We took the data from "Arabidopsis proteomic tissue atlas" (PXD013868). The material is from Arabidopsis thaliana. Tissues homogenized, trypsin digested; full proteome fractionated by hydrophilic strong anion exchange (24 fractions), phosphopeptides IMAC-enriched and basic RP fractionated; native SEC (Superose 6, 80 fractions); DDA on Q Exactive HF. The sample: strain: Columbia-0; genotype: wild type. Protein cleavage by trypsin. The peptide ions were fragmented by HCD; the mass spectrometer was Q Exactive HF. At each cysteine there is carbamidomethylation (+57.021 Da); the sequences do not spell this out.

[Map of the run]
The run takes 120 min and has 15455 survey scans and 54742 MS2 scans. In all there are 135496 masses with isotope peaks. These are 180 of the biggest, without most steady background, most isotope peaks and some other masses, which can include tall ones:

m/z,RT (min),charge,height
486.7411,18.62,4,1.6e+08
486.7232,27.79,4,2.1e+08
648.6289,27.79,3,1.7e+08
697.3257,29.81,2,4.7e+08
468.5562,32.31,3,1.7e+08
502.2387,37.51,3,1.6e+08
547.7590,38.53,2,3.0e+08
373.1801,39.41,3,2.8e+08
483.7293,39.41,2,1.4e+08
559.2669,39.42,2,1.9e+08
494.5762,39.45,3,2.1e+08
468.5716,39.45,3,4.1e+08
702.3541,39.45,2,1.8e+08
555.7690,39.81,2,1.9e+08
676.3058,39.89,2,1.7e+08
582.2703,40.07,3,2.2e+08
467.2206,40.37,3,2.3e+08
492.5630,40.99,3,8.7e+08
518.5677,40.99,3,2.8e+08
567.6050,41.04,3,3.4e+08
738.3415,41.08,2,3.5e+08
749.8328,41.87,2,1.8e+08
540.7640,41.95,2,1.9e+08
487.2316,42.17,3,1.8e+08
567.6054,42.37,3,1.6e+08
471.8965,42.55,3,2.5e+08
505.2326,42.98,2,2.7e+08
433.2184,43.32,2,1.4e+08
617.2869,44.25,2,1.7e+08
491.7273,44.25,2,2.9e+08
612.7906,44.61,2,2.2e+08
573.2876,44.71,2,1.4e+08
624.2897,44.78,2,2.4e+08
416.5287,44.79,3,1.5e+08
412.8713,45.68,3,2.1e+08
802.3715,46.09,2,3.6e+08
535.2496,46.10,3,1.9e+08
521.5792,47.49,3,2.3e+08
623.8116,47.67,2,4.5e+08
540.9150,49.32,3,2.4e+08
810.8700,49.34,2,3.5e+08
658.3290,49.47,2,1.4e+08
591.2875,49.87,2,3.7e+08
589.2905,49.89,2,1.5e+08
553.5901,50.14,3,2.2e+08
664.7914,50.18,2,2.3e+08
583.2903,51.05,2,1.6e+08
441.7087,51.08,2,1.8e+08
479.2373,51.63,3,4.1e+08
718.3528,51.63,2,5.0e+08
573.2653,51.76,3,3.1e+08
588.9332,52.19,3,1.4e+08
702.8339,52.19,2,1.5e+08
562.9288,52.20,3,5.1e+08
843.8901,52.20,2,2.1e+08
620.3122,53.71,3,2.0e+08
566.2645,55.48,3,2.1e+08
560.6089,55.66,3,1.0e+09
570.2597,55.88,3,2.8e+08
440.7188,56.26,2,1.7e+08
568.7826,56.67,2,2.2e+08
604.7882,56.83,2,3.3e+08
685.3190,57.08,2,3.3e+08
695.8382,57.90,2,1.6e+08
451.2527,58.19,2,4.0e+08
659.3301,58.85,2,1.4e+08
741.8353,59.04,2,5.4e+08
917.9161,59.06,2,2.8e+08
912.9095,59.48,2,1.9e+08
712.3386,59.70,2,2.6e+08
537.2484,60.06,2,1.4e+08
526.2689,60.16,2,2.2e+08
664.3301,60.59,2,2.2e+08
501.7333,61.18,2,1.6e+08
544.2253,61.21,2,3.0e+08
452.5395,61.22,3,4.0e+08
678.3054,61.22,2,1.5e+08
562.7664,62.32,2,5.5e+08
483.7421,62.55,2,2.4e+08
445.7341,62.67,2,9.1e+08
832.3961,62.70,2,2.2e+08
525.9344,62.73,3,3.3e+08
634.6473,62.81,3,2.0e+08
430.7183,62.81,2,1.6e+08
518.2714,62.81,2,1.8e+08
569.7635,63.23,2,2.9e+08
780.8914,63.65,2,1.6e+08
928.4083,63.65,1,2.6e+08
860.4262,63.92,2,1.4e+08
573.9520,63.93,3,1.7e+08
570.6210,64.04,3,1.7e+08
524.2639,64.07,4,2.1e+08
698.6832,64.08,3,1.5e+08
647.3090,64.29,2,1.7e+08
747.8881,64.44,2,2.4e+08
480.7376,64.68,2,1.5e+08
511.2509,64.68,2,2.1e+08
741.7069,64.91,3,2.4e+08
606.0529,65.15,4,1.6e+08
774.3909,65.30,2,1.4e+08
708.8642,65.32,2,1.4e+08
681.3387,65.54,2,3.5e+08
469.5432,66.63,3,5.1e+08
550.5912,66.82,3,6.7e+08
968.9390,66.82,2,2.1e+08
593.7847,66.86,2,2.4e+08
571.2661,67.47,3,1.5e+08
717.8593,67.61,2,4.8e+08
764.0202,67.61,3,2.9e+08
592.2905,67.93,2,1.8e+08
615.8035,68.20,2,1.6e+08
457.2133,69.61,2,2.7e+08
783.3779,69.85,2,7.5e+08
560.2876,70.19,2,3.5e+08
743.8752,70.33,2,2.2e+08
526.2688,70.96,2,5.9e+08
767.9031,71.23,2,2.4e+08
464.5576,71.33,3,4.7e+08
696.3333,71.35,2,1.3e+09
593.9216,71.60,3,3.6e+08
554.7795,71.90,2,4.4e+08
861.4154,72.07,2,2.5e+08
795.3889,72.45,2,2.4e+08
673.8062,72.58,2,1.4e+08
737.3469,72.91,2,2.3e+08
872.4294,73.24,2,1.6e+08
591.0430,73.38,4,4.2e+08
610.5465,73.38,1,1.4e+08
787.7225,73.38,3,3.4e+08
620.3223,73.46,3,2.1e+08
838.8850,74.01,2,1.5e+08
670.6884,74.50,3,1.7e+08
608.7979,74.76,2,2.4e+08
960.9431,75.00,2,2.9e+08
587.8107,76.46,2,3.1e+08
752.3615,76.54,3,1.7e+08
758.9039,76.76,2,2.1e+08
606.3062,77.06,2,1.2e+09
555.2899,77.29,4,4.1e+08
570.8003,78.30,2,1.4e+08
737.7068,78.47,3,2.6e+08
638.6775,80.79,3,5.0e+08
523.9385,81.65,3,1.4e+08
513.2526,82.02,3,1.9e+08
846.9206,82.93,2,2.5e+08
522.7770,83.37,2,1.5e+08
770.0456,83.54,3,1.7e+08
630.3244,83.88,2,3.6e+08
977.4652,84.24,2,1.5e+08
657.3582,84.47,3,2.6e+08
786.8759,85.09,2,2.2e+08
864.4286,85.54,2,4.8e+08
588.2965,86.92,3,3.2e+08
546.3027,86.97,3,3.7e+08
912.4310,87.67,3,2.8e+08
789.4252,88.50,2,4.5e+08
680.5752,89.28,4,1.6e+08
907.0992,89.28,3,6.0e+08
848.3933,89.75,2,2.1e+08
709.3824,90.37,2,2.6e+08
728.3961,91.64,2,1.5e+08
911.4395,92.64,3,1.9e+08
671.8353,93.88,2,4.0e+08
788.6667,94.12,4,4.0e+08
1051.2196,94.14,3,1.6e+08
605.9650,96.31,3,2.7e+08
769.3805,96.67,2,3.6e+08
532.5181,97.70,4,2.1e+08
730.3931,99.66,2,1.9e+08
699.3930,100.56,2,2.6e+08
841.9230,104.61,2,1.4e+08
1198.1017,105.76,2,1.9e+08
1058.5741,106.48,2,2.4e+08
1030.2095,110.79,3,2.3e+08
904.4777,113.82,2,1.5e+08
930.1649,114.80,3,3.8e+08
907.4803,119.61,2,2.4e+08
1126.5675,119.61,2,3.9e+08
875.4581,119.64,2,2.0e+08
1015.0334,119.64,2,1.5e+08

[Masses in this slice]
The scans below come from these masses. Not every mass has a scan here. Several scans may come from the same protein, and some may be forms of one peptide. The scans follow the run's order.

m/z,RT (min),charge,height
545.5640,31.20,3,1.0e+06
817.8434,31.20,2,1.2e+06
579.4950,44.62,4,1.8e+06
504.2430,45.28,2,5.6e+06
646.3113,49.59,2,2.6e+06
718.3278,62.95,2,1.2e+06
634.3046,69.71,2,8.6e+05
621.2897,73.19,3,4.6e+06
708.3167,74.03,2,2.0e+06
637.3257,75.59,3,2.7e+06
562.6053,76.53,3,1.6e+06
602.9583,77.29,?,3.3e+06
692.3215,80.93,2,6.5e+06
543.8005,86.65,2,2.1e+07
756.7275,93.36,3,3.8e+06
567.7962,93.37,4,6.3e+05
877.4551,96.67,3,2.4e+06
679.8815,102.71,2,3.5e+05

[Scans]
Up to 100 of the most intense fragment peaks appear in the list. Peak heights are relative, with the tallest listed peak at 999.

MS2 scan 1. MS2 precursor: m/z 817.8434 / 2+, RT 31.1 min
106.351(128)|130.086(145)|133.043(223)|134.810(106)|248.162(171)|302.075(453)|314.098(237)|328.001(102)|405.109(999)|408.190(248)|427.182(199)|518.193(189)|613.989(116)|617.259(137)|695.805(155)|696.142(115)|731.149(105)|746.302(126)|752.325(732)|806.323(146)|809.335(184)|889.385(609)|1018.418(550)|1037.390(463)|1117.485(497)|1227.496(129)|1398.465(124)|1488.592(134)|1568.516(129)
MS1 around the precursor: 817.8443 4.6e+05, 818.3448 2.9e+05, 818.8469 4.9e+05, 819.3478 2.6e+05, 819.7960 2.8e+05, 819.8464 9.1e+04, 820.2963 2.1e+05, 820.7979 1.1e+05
Ion assignments:
  248.162 y2 +TK
  408.190 y3 +C
  752.325 y7
  889.385 y8 +H
  1018.418 y9 +E
  1117.485 y10 +V
  695.805 y12++ +CI
  405.109 b3 +DEC
  518.193 b4 +I
  617.259 b5 +V
  746.302 b6 +E
  1227.496 b11
  1488.592 b13 +CT
  130.086 y1-NH3
  809.335 parent-NH3++
  133.043 imm(C(cam))
Leading candidate: DECIVEHGESACTK
Assignment confidence: 99%

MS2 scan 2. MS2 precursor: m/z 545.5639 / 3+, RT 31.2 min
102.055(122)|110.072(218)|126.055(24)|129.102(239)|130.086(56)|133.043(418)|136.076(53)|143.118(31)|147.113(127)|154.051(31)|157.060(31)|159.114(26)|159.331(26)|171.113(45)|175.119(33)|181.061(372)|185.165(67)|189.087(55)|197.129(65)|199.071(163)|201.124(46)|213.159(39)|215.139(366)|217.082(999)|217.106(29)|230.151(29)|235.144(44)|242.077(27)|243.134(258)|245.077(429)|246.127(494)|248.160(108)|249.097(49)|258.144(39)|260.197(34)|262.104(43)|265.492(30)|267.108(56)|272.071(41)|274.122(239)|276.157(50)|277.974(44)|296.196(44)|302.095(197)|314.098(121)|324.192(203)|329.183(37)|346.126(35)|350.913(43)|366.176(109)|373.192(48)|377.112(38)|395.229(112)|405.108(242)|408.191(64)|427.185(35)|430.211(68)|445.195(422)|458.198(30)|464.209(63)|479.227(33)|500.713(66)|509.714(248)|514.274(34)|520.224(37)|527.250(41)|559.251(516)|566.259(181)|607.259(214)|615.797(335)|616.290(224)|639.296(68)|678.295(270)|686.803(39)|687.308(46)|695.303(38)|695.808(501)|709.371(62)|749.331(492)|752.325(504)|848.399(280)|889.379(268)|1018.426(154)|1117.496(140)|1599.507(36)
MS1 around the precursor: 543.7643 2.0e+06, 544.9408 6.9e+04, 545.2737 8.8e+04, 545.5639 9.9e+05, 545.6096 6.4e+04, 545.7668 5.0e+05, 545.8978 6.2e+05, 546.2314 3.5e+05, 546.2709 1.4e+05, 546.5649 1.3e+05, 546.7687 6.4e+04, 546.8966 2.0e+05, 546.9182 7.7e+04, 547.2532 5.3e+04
Same neutral mass as scan 1, in a different charge state and at about the same time. Shared peaks include that scan's b3, y2, y3, y7, y8, y9, y10 and y12++.
Ion assignments:
  147.113 y1 +K
  248.160 y2 +T
  408.191 y3 +C
  479.227 y4 +A
  566.259 y5 +S
  695.303 y6 +E
  752.325 y7 +G
  889.379 y8 +H
  445.195 y8++
  1018.426 y9 +E
  509.714 y9++
  1117.496 y10 +V
  559.251 y10++
  615.797 y11++ +I
  695.808 y12++ +C
  464.209 y12+++
  245.077 b2 +DE
  405.108 b3 +C
  129.102 y1-H2O
  130.086 y1-NH3
  230.151 y2-H2O
  500.713 y9-H2O++
  686.803 y12-H2O++
  217.082 a2
  377.112 a3
  185.165 IV-CO internal
  213.159 IV internal
  246.127 CI-CO internal
  249.097 EH-H2O internal
  267.108 EH internal
  274.122 CI internal
  366.176 VEH internal
  373.192 CIV internal
  102.055 imm(E)
  110.072 imm(H)
  133.043 imm(C(cam))
  687.308 y12-H2O++ isotope
Leading candidate: DECIVEHGESACTK
Assignment confidence: 99%
Likely also present: ELVAASEDEK, charge 2, m/z 545.77; its peaks: b2 243.134, y2 276.157, y4 520.224, y5 607.259, y6 678.295, y7 749.331, y8 848.399

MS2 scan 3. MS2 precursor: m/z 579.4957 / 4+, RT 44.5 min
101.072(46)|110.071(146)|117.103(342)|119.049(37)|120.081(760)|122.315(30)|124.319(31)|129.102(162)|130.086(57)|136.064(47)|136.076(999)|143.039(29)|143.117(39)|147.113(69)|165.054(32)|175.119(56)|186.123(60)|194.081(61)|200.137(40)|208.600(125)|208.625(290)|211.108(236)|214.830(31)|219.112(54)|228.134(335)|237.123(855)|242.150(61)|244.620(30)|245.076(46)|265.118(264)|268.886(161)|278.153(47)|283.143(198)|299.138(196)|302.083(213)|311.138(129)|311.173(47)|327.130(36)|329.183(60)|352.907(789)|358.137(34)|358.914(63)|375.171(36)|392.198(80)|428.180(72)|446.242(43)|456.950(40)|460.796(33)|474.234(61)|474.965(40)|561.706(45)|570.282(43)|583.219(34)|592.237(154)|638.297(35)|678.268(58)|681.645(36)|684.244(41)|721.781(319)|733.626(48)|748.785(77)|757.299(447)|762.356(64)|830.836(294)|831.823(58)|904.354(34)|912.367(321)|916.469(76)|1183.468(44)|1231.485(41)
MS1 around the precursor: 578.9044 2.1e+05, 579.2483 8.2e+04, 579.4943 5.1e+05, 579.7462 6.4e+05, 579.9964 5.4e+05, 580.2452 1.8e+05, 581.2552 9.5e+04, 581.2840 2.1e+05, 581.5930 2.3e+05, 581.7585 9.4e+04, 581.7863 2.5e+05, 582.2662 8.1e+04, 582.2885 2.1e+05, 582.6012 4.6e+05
Ion assignments:
  147.113 y1 +K
  278.153 y2 +M
  392.198 y3 +N
  1183.468 y9
  592.237 y9++
  678.268 y11++ +GD
  721.781 y12++ +S
  757.299 y13++ +A
  830.836 y14++ +F
  912.367 y15++ +Y
  228.134 b2 +VQ
  329.183 b3 +T
  129.102 y1-H2O
  130.086 y1-NH3
  375.171 y3-NH3
  748.785 y13-NH3++
  211.108 b2-NH3
  311.173 b3-H2O
  474.234 b4-H2O
  200.137 a2
  219.112 FA internal
  237.123 TY-CO internal
  265.118 TY internal
  283.143 YF-CO internal
  311.138 YF internal
  428.180 TYY internal
  101.072 imm(Q)
  110.071 imm(H)
  120.081 imm(F)
  136.076 imm(Y)
Leading candidate: VQTYYFASGDHNECNHNMK
Assignment confidence: 99%

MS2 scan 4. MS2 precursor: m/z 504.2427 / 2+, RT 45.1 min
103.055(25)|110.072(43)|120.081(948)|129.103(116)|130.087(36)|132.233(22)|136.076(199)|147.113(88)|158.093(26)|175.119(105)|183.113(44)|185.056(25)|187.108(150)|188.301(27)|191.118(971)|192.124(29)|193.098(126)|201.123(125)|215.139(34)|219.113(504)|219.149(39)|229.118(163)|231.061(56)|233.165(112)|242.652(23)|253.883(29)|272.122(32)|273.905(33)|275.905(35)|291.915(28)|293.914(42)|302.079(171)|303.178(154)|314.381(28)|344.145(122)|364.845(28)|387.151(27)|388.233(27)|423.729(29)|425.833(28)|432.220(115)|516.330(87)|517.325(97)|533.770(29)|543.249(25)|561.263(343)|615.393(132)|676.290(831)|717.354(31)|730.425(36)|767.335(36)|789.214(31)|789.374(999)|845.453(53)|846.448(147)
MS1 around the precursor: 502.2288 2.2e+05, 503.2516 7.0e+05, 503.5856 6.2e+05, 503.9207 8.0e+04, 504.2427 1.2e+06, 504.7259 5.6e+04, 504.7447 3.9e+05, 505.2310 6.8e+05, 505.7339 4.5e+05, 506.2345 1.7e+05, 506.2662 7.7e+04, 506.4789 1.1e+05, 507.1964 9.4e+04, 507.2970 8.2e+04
Ion assignments:
  175.119 y1 +R
  303.178 y2 +Q
  432.220 y3 +E
  561.263 y4 +E
  676.290 y5 +D
  789.374 y6 +L
  219.113 b2 +AF
  158.093 y1-NH3
  543.249 y4-H2O
  191.118 a2
  201.123 LD-CO internal
  229.118 LD internal
  387.151 EEQ internal
  120.081 imm(F)
  192.124 a2 isotope
Leading candidate: AFLDEEQR
Assignment confidence: 99%

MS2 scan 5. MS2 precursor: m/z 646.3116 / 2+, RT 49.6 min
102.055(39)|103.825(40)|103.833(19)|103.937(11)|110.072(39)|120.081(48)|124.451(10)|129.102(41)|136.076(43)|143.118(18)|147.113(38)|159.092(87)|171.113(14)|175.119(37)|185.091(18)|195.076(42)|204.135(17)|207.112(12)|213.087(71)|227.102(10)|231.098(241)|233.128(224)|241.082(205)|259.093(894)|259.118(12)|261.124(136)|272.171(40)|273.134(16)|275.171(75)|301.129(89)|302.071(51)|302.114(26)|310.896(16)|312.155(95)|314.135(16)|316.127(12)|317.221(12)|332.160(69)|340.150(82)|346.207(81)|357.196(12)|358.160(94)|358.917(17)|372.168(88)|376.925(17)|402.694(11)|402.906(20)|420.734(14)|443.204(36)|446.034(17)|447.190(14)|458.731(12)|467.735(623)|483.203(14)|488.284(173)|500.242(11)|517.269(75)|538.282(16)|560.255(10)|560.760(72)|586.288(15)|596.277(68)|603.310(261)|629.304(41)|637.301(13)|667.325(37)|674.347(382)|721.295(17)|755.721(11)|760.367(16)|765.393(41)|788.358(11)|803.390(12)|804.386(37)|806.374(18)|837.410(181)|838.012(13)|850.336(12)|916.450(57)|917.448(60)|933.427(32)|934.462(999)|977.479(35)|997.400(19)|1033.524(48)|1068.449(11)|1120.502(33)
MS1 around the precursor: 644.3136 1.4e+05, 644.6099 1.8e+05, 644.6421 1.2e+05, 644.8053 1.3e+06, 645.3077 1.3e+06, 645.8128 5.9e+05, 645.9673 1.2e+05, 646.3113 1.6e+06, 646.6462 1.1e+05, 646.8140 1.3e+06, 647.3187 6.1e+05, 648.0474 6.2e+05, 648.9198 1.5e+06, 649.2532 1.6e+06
Ion assignments:
  147.113 y1 +K
  317.221 y3 +GL
  488.284 y5 +GN
  603.310 y6 +N(deam)
  674.347 y7 +A
  837.410 y8 +Y
  934.462 y9 +P
  467.735 y9++
  1033.524 y10 +V
  517.269 y10++
  259.093 b2 +EE
  358.160 b3 +V
  129.102 y1-H2O
  586.288 y6-NH3
  241.082 b2-H2O
  340.150 b3-H2O
  102.055 a1
  231.098 a2
  637.301 parent-H2O++
  143.118 GL-CO internal
  171.113 GL internal
  233.128 PY-CO internal
  261.124 PY internal
  332.160 PYA internal
  447.190 PYAN(deam) internal
  136.076 imm(Y)
Leading candidate: EEVPYAN(deam)GNGLK
Assignment confidence: 98%

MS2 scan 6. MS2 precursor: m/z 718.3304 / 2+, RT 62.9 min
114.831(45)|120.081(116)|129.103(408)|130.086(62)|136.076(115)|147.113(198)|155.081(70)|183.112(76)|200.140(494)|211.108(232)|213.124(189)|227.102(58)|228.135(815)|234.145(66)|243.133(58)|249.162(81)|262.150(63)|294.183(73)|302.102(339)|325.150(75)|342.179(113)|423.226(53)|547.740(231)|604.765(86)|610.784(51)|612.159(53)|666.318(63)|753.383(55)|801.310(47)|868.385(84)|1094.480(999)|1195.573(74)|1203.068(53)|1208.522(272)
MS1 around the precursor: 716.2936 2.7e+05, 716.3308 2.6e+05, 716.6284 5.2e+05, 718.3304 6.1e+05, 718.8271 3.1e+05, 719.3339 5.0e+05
Ion assignments:
  147.113 y1 +K
  294.183 y2 +F
  423.226 y3 +E
  868.385 y6 +W(ox)NE
  1094.480 y8 +PE
  547.740 y8++
  1208.522 y9 +N
  604.765 y9++
  228.135 b2 +NL
  342.179 b3 +N
  129.103 y1-H2O
  130.086 y1-NH3
  211.108 b2-NH3
  325.150 b3-NH3
  200.140 a2
  227.102 PE internal
  801.310 PEW(ox)NEE internal
  120.081 imm(F)
Leading candidate: NLNPEW(ox)NEEFK
Assignment confidence: 75%

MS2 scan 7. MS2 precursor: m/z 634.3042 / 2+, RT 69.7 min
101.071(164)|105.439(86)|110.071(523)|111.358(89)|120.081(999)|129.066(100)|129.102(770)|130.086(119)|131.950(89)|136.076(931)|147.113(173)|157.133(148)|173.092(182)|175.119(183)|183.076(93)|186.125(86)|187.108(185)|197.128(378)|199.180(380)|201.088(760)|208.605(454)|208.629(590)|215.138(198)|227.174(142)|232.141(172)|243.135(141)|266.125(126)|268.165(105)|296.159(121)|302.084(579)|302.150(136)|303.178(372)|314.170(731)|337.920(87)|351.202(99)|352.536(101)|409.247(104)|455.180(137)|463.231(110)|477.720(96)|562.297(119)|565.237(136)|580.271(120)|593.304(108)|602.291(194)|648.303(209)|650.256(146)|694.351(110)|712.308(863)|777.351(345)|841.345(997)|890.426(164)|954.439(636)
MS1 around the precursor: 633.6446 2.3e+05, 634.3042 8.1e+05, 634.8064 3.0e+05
Ion assignments:
  175.119 y1 +R
  303.178 y2 +Q
  565.237 y4 +M(ox)D
  712.308 y5 +F
  841.345 y6 +E
  954.439 y7 +L
  477.720 y7++
  201.088 b2 +EA
  314.170 b3 +L
  777.351 y6-CH4SO
  183.076 b2-H2O
  296.159 b3-H2O
  409.247 b4-H2O
  173.092 a2
  199.180 LL-CO internal
  215.138 LE-CO internal
  227.174 LL internal
  243.135 LE internal
  101.071 imm(Q)
  120.081 imm(F)
Leading candidate: EALLEFM(ox)DQR
Assignment confidence: 99%

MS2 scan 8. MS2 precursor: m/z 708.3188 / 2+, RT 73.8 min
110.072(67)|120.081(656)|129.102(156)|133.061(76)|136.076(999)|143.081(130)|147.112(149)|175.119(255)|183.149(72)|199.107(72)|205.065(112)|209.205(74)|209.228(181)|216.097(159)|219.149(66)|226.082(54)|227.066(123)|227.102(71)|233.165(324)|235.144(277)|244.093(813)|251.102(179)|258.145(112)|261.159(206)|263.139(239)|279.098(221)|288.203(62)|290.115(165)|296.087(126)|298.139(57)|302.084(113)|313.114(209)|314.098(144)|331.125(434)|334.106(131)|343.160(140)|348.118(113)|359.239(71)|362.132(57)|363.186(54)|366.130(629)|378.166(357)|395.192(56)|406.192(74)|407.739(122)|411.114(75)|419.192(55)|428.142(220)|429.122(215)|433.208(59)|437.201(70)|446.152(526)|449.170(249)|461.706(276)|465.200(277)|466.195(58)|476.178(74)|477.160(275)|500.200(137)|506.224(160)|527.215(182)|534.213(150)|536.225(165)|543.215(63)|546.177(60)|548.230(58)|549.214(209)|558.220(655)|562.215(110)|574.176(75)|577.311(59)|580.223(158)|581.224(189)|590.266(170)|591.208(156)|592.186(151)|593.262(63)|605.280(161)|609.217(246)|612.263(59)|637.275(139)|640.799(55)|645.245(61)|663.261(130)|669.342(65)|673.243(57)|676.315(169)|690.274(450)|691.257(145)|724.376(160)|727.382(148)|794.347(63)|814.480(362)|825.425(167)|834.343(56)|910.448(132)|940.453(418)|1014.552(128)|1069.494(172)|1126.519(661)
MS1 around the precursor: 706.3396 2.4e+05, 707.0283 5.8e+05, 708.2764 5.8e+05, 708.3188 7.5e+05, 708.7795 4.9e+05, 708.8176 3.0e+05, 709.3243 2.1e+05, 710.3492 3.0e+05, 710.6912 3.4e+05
Ion assignments:
  175.119 y1 +R
  288.203 y2 +I
  359.239 y3 +A
  577.311 y4 +W(diox)
  724.376 y5 +F
  825.425 y6 +T
  940.453 y7 +D
  1069.494 y8 +E
  1126.519 y9 +G
  637.275 y10++ +M(ox)
  143.081 b2 +AA
  290.115 b3 +M(ox)
  476.178 b5 +GE
  591.208 b6 +D
  605.280 y10-CH4SO++
  676.315 parent-CH4SO++
  120.081 imm(F)
Leading candidate: AAM(ox)GEDTFW(diox)AIR
Assignment confidence: 90%

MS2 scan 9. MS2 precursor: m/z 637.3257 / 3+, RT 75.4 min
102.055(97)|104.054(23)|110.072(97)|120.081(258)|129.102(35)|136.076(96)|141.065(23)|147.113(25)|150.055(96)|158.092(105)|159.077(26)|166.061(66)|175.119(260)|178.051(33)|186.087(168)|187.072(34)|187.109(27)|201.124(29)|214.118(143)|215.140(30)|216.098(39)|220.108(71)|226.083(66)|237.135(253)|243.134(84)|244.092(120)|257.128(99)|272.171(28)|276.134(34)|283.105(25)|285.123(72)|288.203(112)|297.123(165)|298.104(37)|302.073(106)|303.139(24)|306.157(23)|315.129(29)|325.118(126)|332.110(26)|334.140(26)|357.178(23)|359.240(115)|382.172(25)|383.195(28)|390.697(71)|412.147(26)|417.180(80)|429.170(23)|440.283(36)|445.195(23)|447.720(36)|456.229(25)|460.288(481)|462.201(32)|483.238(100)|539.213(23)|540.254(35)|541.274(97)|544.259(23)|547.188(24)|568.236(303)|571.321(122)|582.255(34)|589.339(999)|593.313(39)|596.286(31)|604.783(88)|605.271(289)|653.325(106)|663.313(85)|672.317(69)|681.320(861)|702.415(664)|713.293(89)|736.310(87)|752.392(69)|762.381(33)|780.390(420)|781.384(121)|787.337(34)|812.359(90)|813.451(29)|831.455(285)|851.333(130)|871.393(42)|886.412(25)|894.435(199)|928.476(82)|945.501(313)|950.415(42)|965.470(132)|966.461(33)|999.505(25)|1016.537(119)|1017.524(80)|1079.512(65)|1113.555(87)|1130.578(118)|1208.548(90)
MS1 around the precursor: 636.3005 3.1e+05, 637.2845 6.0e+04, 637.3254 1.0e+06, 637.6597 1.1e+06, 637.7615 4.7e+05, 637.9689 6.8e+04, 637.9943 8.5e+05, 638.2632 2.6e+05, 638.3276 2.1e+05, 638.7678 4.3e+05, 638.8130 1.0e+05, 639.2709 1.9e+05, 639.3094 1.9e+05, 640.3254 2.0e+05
Ion assignments:
  175.119 y1 +R
  288.203 y2 +I
  359.240 y3 +A
  460.288 y4 +T
  702.415 y6 +IE
  831.455 y7 +E
  945.501 y8 +N
  1016.537 y9 +A
  1130.578 y10 +N
  237.135 b2 +VH
  568.236 b5 +SDE
  681.320 b6 +I
  780.390 b7 +V
  390.697 b7++
  894.435 b8 +N
  447.720 b8++
  965.470 b9 +A
  483.238 b9++
  1079.512 b10 +N
  540.254 b10++
  1208.548 b11 +E
  604.783 b11++
  158.092 y1-NH3
  571.321 y5-H2O
  813.451 y7-H2O
  928.476 y8-NH3
  999.505 y9-NH3
  1113.555 y10-NH3
  306.157 b3-H2O
  663.313 b6-H2O
  762.381 b7-H2O
  653.325 a6
  752.392 a7
  186.087 NA internal
  214.118 VN internal
  215.140 EI-CO internal
  216.098 NE-CO internal
  226.083 NE-H2O internal
  243.134 EI internal
  244.092 NE internal
  315.129 ANE internal
  332.110 SDE internal
  357.178 NEI internal
  429.170 NANE internal
  445.195 SDEI internal
  102.055 imm(E)
  110.072 imm(H)
Leading candidate: VHSDEIVNANEIETAIR
Assignment confidence: 99%

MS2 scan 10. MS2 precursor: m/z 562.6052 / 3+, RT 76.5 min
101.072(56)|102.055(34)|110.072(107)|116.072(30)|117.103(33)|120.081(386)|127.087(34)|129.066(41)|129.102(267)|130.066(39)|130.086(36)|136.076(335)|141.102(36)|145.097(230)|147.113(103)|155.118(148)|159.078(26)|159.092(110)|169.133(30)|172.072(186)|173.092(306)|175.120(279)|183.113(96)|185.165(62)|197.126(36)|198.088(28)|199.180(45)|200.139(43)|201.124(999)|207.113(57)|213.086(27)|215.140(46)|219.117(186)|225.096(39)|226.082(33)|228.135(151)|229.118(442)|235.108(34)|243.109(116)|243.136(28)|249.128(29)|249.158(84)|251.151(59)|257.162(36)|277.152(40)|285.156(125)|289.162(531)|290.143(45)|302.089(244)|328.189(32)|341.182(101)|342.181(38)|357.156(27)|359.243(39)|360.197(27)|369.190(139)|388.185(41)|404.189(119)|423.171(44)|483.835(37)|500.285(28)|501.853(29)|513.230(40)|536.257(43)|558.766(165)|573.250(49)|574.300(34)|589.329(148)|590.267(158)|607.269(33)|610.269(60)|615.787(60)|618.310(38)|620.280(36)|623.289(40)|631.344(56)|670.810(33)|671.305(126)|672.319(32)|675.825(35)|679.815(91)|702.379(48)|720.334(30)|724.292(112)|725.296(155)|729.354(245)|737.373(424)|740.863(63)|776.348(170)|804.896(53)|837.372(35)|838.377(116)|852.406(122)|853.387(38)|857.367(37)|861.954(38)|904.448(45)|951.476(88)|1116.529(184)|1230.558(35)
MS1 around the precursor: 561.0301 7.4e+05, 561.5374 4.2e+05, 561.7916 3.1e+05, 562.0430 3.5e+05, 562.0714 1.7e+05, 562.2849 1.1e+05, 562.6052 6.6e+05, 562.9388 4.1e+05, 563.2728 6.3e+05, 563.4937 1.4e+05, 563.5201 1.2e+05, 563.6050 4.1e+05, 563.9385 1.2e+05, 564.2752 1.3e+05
Ion assignments:
  175.120 y1 +R
  289.162 y2 +N
  404.189 y3 +D
  590.267 y4 +W
  776.348 y5 +W
  904.448 y6 +K
  1116.529 y8 +PD
  558.766 y8++
  1230.558 y9 +N
  615.787 y9++
  679.815 y10++ +Q
  729.354 y11++ +V
  229.118 b2 +DL
  328.189 b3 +V
  573.250 y4-NH3
  607.269 y9-NH3++
  670.810 y10-H2O++
  671.305 y10-NH3++
  201.124 a2
  341.182 PDK internal
  342.181 VQN internal
  101.072 imm(Q)
  159.092 imm(W)
Leading candidate: DLVQNPDKWWDNR
Assignment confidence: 99%

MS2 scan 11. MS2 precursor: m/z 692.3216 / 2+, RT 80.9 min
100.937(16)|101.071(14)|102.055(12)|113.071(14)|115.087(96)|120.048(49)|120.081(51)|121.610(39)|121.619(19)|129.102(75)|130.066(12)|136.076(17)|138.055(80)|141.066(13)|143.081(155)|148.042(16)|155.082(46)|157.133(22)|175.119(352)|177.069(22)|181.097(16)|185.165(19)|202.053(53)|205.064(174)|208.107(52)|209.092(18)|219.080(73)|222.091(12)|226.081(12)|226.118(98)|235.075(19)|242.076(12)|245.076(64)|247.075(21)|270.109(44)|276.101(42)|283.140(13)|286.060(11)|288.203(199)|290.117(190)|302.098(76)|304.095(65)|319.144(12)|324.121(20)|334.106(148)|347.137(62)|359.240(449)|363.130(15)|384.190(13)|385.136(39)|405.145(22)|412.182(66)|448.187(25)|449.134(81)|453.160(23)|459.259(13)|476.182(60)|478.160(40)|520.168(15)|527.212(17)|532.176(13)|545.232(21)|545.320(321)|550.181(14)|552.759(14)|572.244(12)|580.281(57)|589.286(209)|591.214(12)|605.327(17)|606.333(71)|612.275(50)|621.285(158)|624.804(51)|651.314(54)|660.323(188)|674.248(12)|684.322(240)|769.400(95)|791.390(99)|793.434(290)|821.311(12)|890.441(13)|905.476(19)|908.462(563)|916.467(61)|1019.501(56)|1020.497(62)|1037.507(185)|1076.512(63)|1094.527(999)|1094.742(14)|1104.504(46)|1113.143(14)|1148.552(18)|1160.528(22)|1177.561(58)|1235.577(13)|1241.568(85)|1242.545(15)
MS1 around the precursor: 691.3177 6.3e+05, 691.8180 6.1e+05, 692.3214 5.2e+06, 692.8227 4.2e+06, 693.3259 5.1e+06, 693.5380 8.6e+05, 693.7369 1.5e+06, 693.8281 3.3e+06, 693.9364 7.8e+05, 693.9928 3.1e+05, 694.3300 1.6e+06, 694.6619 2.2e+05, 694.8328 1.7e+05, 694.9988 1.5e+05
Compared with scan 8, this peptide measures about 31.99 Da lighter. Shared peaks include scan 8's b2, b3, b5, b6, y1, y2 and y3. Shifted by that mass: that scan's y4 to 545.320, y6 to 793.434, y7 to 908.462, y8 to 1037.507, y9 to 1094.527.
Ion assignments:
  175.119 y1 +R
  288.203 y2 +I
  359.240 y3 +A
  545.320 y4 +W
  793.434 y6 +TF
  908.462 y7 +D
  1037.507 y8 +E
  1094.527 y9 +G
  1241.568 y10 +M(ox)
  621.285 y10++
  143.081 b2 +AA
  290.117 b3 +M(ox)
  347.137 b4 +G
  476.182 b5 +E
  591.214 b6 +D
  1019.501 y8-H2O
  1076.512 y9-H2O
  1177.561 y10-CH4SO
  589.286 y10-CH4SO++
  612.275 y10-H2O++
  226.118 b3-CH4SO
  283.140 b4-CH4SO
  412.182 b5-CH4SO
  527.212 b6-CH4SO
  674.248 b7-H2O
  821.311 b8-H2O
  115.087 a2
  319.144 a4
  448.187 a5
  660.323 parent-CH4SO++
  177.069 M(ox)G-CO internal
  205.064 M(ox)G internal
  219.080 AM(ox) internal
  245.076 ED internal
  276.101 AM(ox)G internal
  302.098 GED internal
  334.106 M(ox)GE internal
  405.145 AM(ox)GE internal
  449.134 M(ox)GED internal
  102.055 imm(E)
  120.081 imm(F)
  1020.497 y8-H2O isotope
Leading candidate: AAM(ox)GEDTFWAIR
Assignment confidence: 99%

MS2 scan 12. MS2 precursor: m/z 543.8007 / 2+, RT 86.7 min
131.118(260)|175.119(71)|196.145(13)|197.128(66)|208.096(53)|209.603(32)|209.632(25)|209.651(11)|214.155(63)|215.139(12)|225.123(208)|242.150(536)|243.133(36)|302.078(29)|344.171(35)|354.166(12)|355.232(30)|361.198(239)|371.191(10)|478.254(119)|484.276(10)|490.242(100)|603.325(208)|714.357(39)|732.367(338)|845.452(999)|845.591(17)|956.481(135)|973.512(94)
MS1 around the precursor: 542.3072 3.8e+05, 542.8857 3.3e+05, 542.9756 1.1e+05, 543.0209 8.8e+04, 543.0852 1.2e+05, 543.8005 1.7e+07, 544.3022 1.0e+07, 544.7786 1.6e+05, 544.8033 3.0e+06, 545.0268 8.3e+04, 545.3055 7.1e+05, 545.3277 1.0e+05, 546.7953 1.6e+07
Ion assignments:
  175.119 y1 +R
  361.198 y2 +W
  490.242 y3 +E
  603.325 y4 +L
  732.367 y5 +E
  845.452 y6 +I
  973.512 y7 +Q
  242.150 b2 +IQ
  355.232 b3 +I
  484.276 b4 +E
  344.171 y2-NH3
  714.357 y5-H2O
  956.481 y7-NH3
  478.254 y7-H2O++
  225.123 b2-NH3
  214.155 a2
  215.139 IE-CO internal
  243.133 IE internal
  371.191 QIE internal
Leading candidate: IQIELEWR
Assignment confidence: 99%

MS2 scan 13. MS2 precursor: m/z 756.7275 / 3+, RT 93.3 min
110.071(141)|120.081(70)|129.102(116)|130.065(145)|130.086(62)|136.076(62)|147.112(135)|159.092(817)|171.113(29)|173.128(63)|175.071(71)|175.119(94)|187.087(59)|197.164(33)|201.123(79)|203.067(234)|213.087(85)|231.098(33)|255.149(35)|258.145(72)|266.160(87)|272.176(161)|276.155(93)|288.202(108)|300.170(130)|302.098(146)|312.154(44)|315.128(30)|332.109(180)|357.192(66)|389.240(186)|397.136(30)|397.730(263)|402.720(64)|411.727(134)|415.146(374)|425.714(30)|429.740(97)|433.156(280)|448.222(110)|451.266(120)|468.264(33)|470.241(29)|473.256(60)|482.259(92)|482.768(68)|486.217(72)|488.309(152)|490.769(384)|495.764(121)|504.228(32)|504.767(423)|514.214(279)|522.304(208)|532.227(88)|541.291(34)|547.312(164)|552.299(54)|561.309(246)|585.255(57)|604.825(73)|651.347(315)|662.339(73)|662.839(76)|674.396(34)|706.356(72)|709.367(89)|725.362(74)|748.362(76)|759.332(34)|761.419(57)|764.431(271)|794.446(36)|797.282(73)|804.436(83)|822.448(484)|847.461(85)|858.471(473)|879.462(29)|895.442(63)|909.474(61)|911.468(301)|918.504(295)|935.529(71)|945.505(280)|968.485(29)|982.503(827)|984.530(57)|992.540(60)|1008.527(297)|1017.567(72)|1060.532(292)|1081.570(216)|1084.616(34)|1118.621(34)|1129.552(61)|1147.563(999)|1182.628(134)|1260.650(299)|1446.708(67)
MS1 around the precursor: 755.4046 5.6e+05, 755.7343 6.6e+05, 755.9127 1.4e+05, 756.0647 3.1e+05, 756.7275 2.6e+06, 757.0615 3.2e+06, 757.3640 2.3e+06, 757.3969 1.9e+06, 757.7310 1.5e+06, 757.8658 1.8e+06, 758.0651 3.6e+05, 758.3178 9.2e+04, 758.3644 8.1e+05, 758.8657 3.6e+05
Ion assignments:
  147.112 y1 +K
  276.155 y2 +E
  389.240 y3 +L
  488.309 y4 +V
  761.419 y6 +SW
  858.471 y7 +P
  429.740 y7++
  945.505 y8 +S
  473.256 y8++
  1060.532 y9 +D
  1147.563 y10 +S
  1260.650 y11 +L
  266.160 b2 +HK
  709.367 b7
  822.448 b8 +L
  411.727 b8++
  1008.527 b9 +W
  504.767 b9++
  561.309 b10++ +L
  604.825 b11++ +S
  662.339 b12++ +D
  129.102 y1-H2O
  130.086 y1-NH3
  258.145 y2-H2O
  1129.552 y10-H2O
  804.436 b8-H2O
  402.720 b8-H2O++
  495.764 b9-H2O++
  552.299 b10-H2O++
  171.113 GL internal
  173.128 LS-CO internal
  201.123 LS internal
  213.087 ET-H2O internal
  231.098 ET internal
  272.176 LW-CO internal
  300.170 LW internal
  357.192 GLW internal
  470.241 PSWV internal
  110.071 imm(H)
  159.092 imm(W)
  662.839 b12++ isotope
Leading candidate: HKETGVGLWLSDSPSWVLEK
Assignment confidence: 99%
Likely also present: SDETVAM(ox)IEAYLR, charge 2, m/z 757.36; its peaks: y1 175.119, b2 203.067, y2 288.202, b3 332.109, b4 433.156, y3 451.266, y4 522.304, b5 532.227, y5 651.347, y6 764.431, y7 911.468, y8 982.503, y9 1081.570

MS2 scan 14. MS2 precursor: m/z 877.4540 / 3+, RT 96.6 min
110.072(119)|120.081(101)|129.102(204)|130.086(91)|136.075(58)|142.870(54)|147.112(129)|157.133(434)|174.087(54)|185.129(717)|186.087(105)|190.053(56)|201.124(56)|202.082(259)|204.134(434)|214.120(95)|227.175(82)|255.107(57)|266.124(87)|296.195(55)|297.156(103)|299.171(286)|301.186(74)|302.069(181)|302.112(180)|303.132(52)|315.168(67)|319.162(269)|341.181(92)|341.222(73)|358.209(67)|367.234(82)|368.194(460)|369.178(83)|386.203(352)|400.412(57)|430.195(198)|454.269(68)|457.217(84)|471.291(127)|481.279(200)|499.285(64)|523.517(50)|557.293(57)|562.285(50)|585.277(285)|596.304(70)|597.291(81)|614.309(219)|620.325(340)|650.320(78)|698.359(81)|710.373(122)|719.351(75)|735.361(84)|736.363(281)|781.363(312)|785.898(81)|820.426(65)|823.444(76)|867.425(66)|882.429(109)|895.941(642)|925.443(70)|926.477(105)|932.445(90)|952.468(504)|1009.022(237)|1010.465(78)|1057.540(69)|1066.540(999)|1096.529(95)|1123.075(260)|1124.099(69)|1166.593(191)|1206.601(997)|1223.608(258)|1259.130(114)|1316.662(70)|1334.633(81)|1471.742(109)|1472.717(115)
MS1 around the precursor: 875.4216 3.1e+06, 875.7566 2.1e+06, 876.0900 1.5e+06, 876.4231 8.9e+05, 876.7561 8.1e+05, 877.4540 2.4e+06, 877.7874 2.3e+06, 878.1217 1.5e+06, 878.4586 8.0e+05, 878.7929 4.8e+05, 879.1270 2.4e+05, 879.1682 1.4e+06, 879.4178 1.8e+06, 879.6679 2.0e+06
Ion assignments:
  147.112 y1 +K
  204.134 y2 +G
  319.162 y3 +D
  620.325 y6 +STL
  735.361 y7 +D
  882.429 y8 +F
  1010.465 y9 +Q
  1206.601 y11 +PV
  736.363 y13++ +HQ
  785.898 y14++ +V
  867.425 y15++ +Y
  895.941 y16++ +G
  952.468 y17++ +I
  1009.022 y18++ +L
  1066.540 y19++ +D
  1123.075 y20++ +I
  1166.593 y21++ +S
  1223.608 y22++ +N
  1259.130 y23++ +A
  185.129 b2 +IA
  299.171 b3 +N
  386.203 b4 +S
  499.285 b5 +I
  614.309 b6 +D
  129.102 y1-H2O
  130.086 y1-NH3
  1316.662 y12-H2O
  1057.540 y19-H2O++
  368.194 b4-H2O
  369.178 b4-NH3
  481.279 b5-H2O
  596.304 b6-H2O
  597.291 b6-NH3
  710.373 b7-NH3
  823.444 b8-NH3
  157.133 a2
  358.209 a4
  471.291 a5
  174.087 NS-CO internal
  186.087 AN internal
  201.124 SI internal
  202.082 NS internal
  227.175 LI internal
  266.124 HQ internal
  297.156 NSI-H2O internal
  315.168 NSI internal
  430.195 NSID internal
  457.217 GYVH internal
  110.072 imm(H)
  120.081 imm(F)
  136.075 imm(Y)
Leading candidate: IANSIDLIGYVHQPVQFDSTLDGK
Assignment confidence: 99%

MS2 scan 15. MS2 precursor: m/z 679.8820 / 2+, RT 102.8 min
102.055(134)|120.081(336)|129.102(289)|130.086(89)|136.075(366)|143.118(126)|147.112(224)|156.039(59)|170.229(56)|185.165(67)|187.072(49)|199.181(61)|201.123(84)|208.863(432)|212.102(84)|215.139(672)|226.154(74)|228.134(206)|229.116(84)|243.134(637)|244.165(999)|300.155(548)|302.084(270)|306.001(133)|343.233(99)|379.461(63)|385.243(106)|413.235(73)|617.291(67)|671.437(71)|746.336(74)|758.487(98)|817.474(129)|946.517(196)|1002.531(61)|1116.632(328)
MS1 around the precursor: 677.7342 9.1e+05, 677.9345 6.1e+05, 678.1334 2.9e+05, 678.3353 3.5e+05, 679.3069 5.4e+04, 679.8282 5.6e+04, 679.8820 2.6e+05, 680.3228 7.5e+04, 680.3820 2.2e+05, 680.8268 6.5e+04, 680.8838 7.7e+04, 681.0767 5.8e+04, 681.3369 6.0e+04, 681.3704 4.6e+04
Ion assignments:
  147.112 y1 +K
  244.165 y2 +P
  343.233 y3 +V
  817.474 y7
  946.517 y8 +E
  1116.632 y10 +GL
  243.134 b2 +LE
  300.155 b3 +G
  413.235 b4 +L
  129.102 y1-H2O
  130.086 y1-NH3
  226.154 y2-H2O
  215.139 a2
  385.243 a4
  187.072 EG internal
  102.055 imm(E)
  120.081 imm(F)
Leading candidate: LEGLEFDVLVPK
Assignment confidence: 99%

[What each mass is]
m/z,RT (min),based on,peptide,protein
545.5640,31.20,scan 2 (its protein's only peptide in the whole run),DECIVEHGESACTK,COX17-1 (or a close relative) (rests on one peptide)
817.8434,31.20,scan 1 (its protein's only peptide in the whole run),DECIVEHGESACTK,COX17-1 (or a close relative) (rests on one peptide)
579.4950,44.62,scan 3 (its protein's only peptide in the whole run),VQTYYFASGDHNECNHNMK,Phytocyanin domain-containing protein (A0A654FVR6) (rests on one peptide)
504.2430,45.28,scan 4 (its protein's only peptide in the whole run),AFLDEEQR,PORR domain-containing protein (Q8L9L1) (rests on one peptide)
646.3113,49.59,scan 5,EEVPYAN(deam)GNGLK,RSZ22
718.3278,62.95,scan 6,NLNPEW(ox)NEEFK (uncertain),"SYT1, if the peptide is right"
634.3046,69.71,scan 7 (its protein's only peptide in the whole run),EALLEFM(ox)DQR,hypothetical protein (A0A7G2FC42) (rests on one peptide)
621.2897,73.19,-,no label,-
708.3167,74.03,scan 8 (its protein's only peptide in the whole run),AAM(ox)GEDTFW(diox)AIR,At5g44400 (rests on one peptide)
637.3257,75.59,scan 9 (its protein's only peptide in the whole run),VHSDEIVNANEIETAIR,UGT71D1 (rests on one peptide)
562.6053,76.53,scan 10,DLVQNPDKWWDNR,OSB2
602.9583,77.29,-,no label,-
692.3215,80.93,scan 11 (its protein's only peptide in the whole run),AAM(ox)GEDTFWAIR,At5g44400 (rests on one peptide)
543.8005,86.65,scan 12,IQIELEWR,SYT1
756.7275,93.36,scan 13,HKETGVGLWLSDSPSWVLEK,OSB4
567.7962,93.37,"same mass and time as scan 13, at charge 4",HKETGVGLWLSDSPSWVLEK,OSB4
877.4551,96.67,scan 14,IANSIDLIGYVHQPVQFDSTLDGK,OSB4
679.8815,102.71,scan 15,LEGLEFDVLVPK,OSB2

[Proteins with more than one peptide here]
- Scans 10 and 15: 2 peptides of Protein OSB2, chloroplastic (OSB2, Q8GXH3). These scans cover residues 288-299 and 314-326 of its 371 residues.
- Scans 13 and 14: 2 peptides of Protein OSB4, chloroplastic (OSB4, Q9FYJ2). These scans cover residues 71-94 and 323-342 of its 360 residues.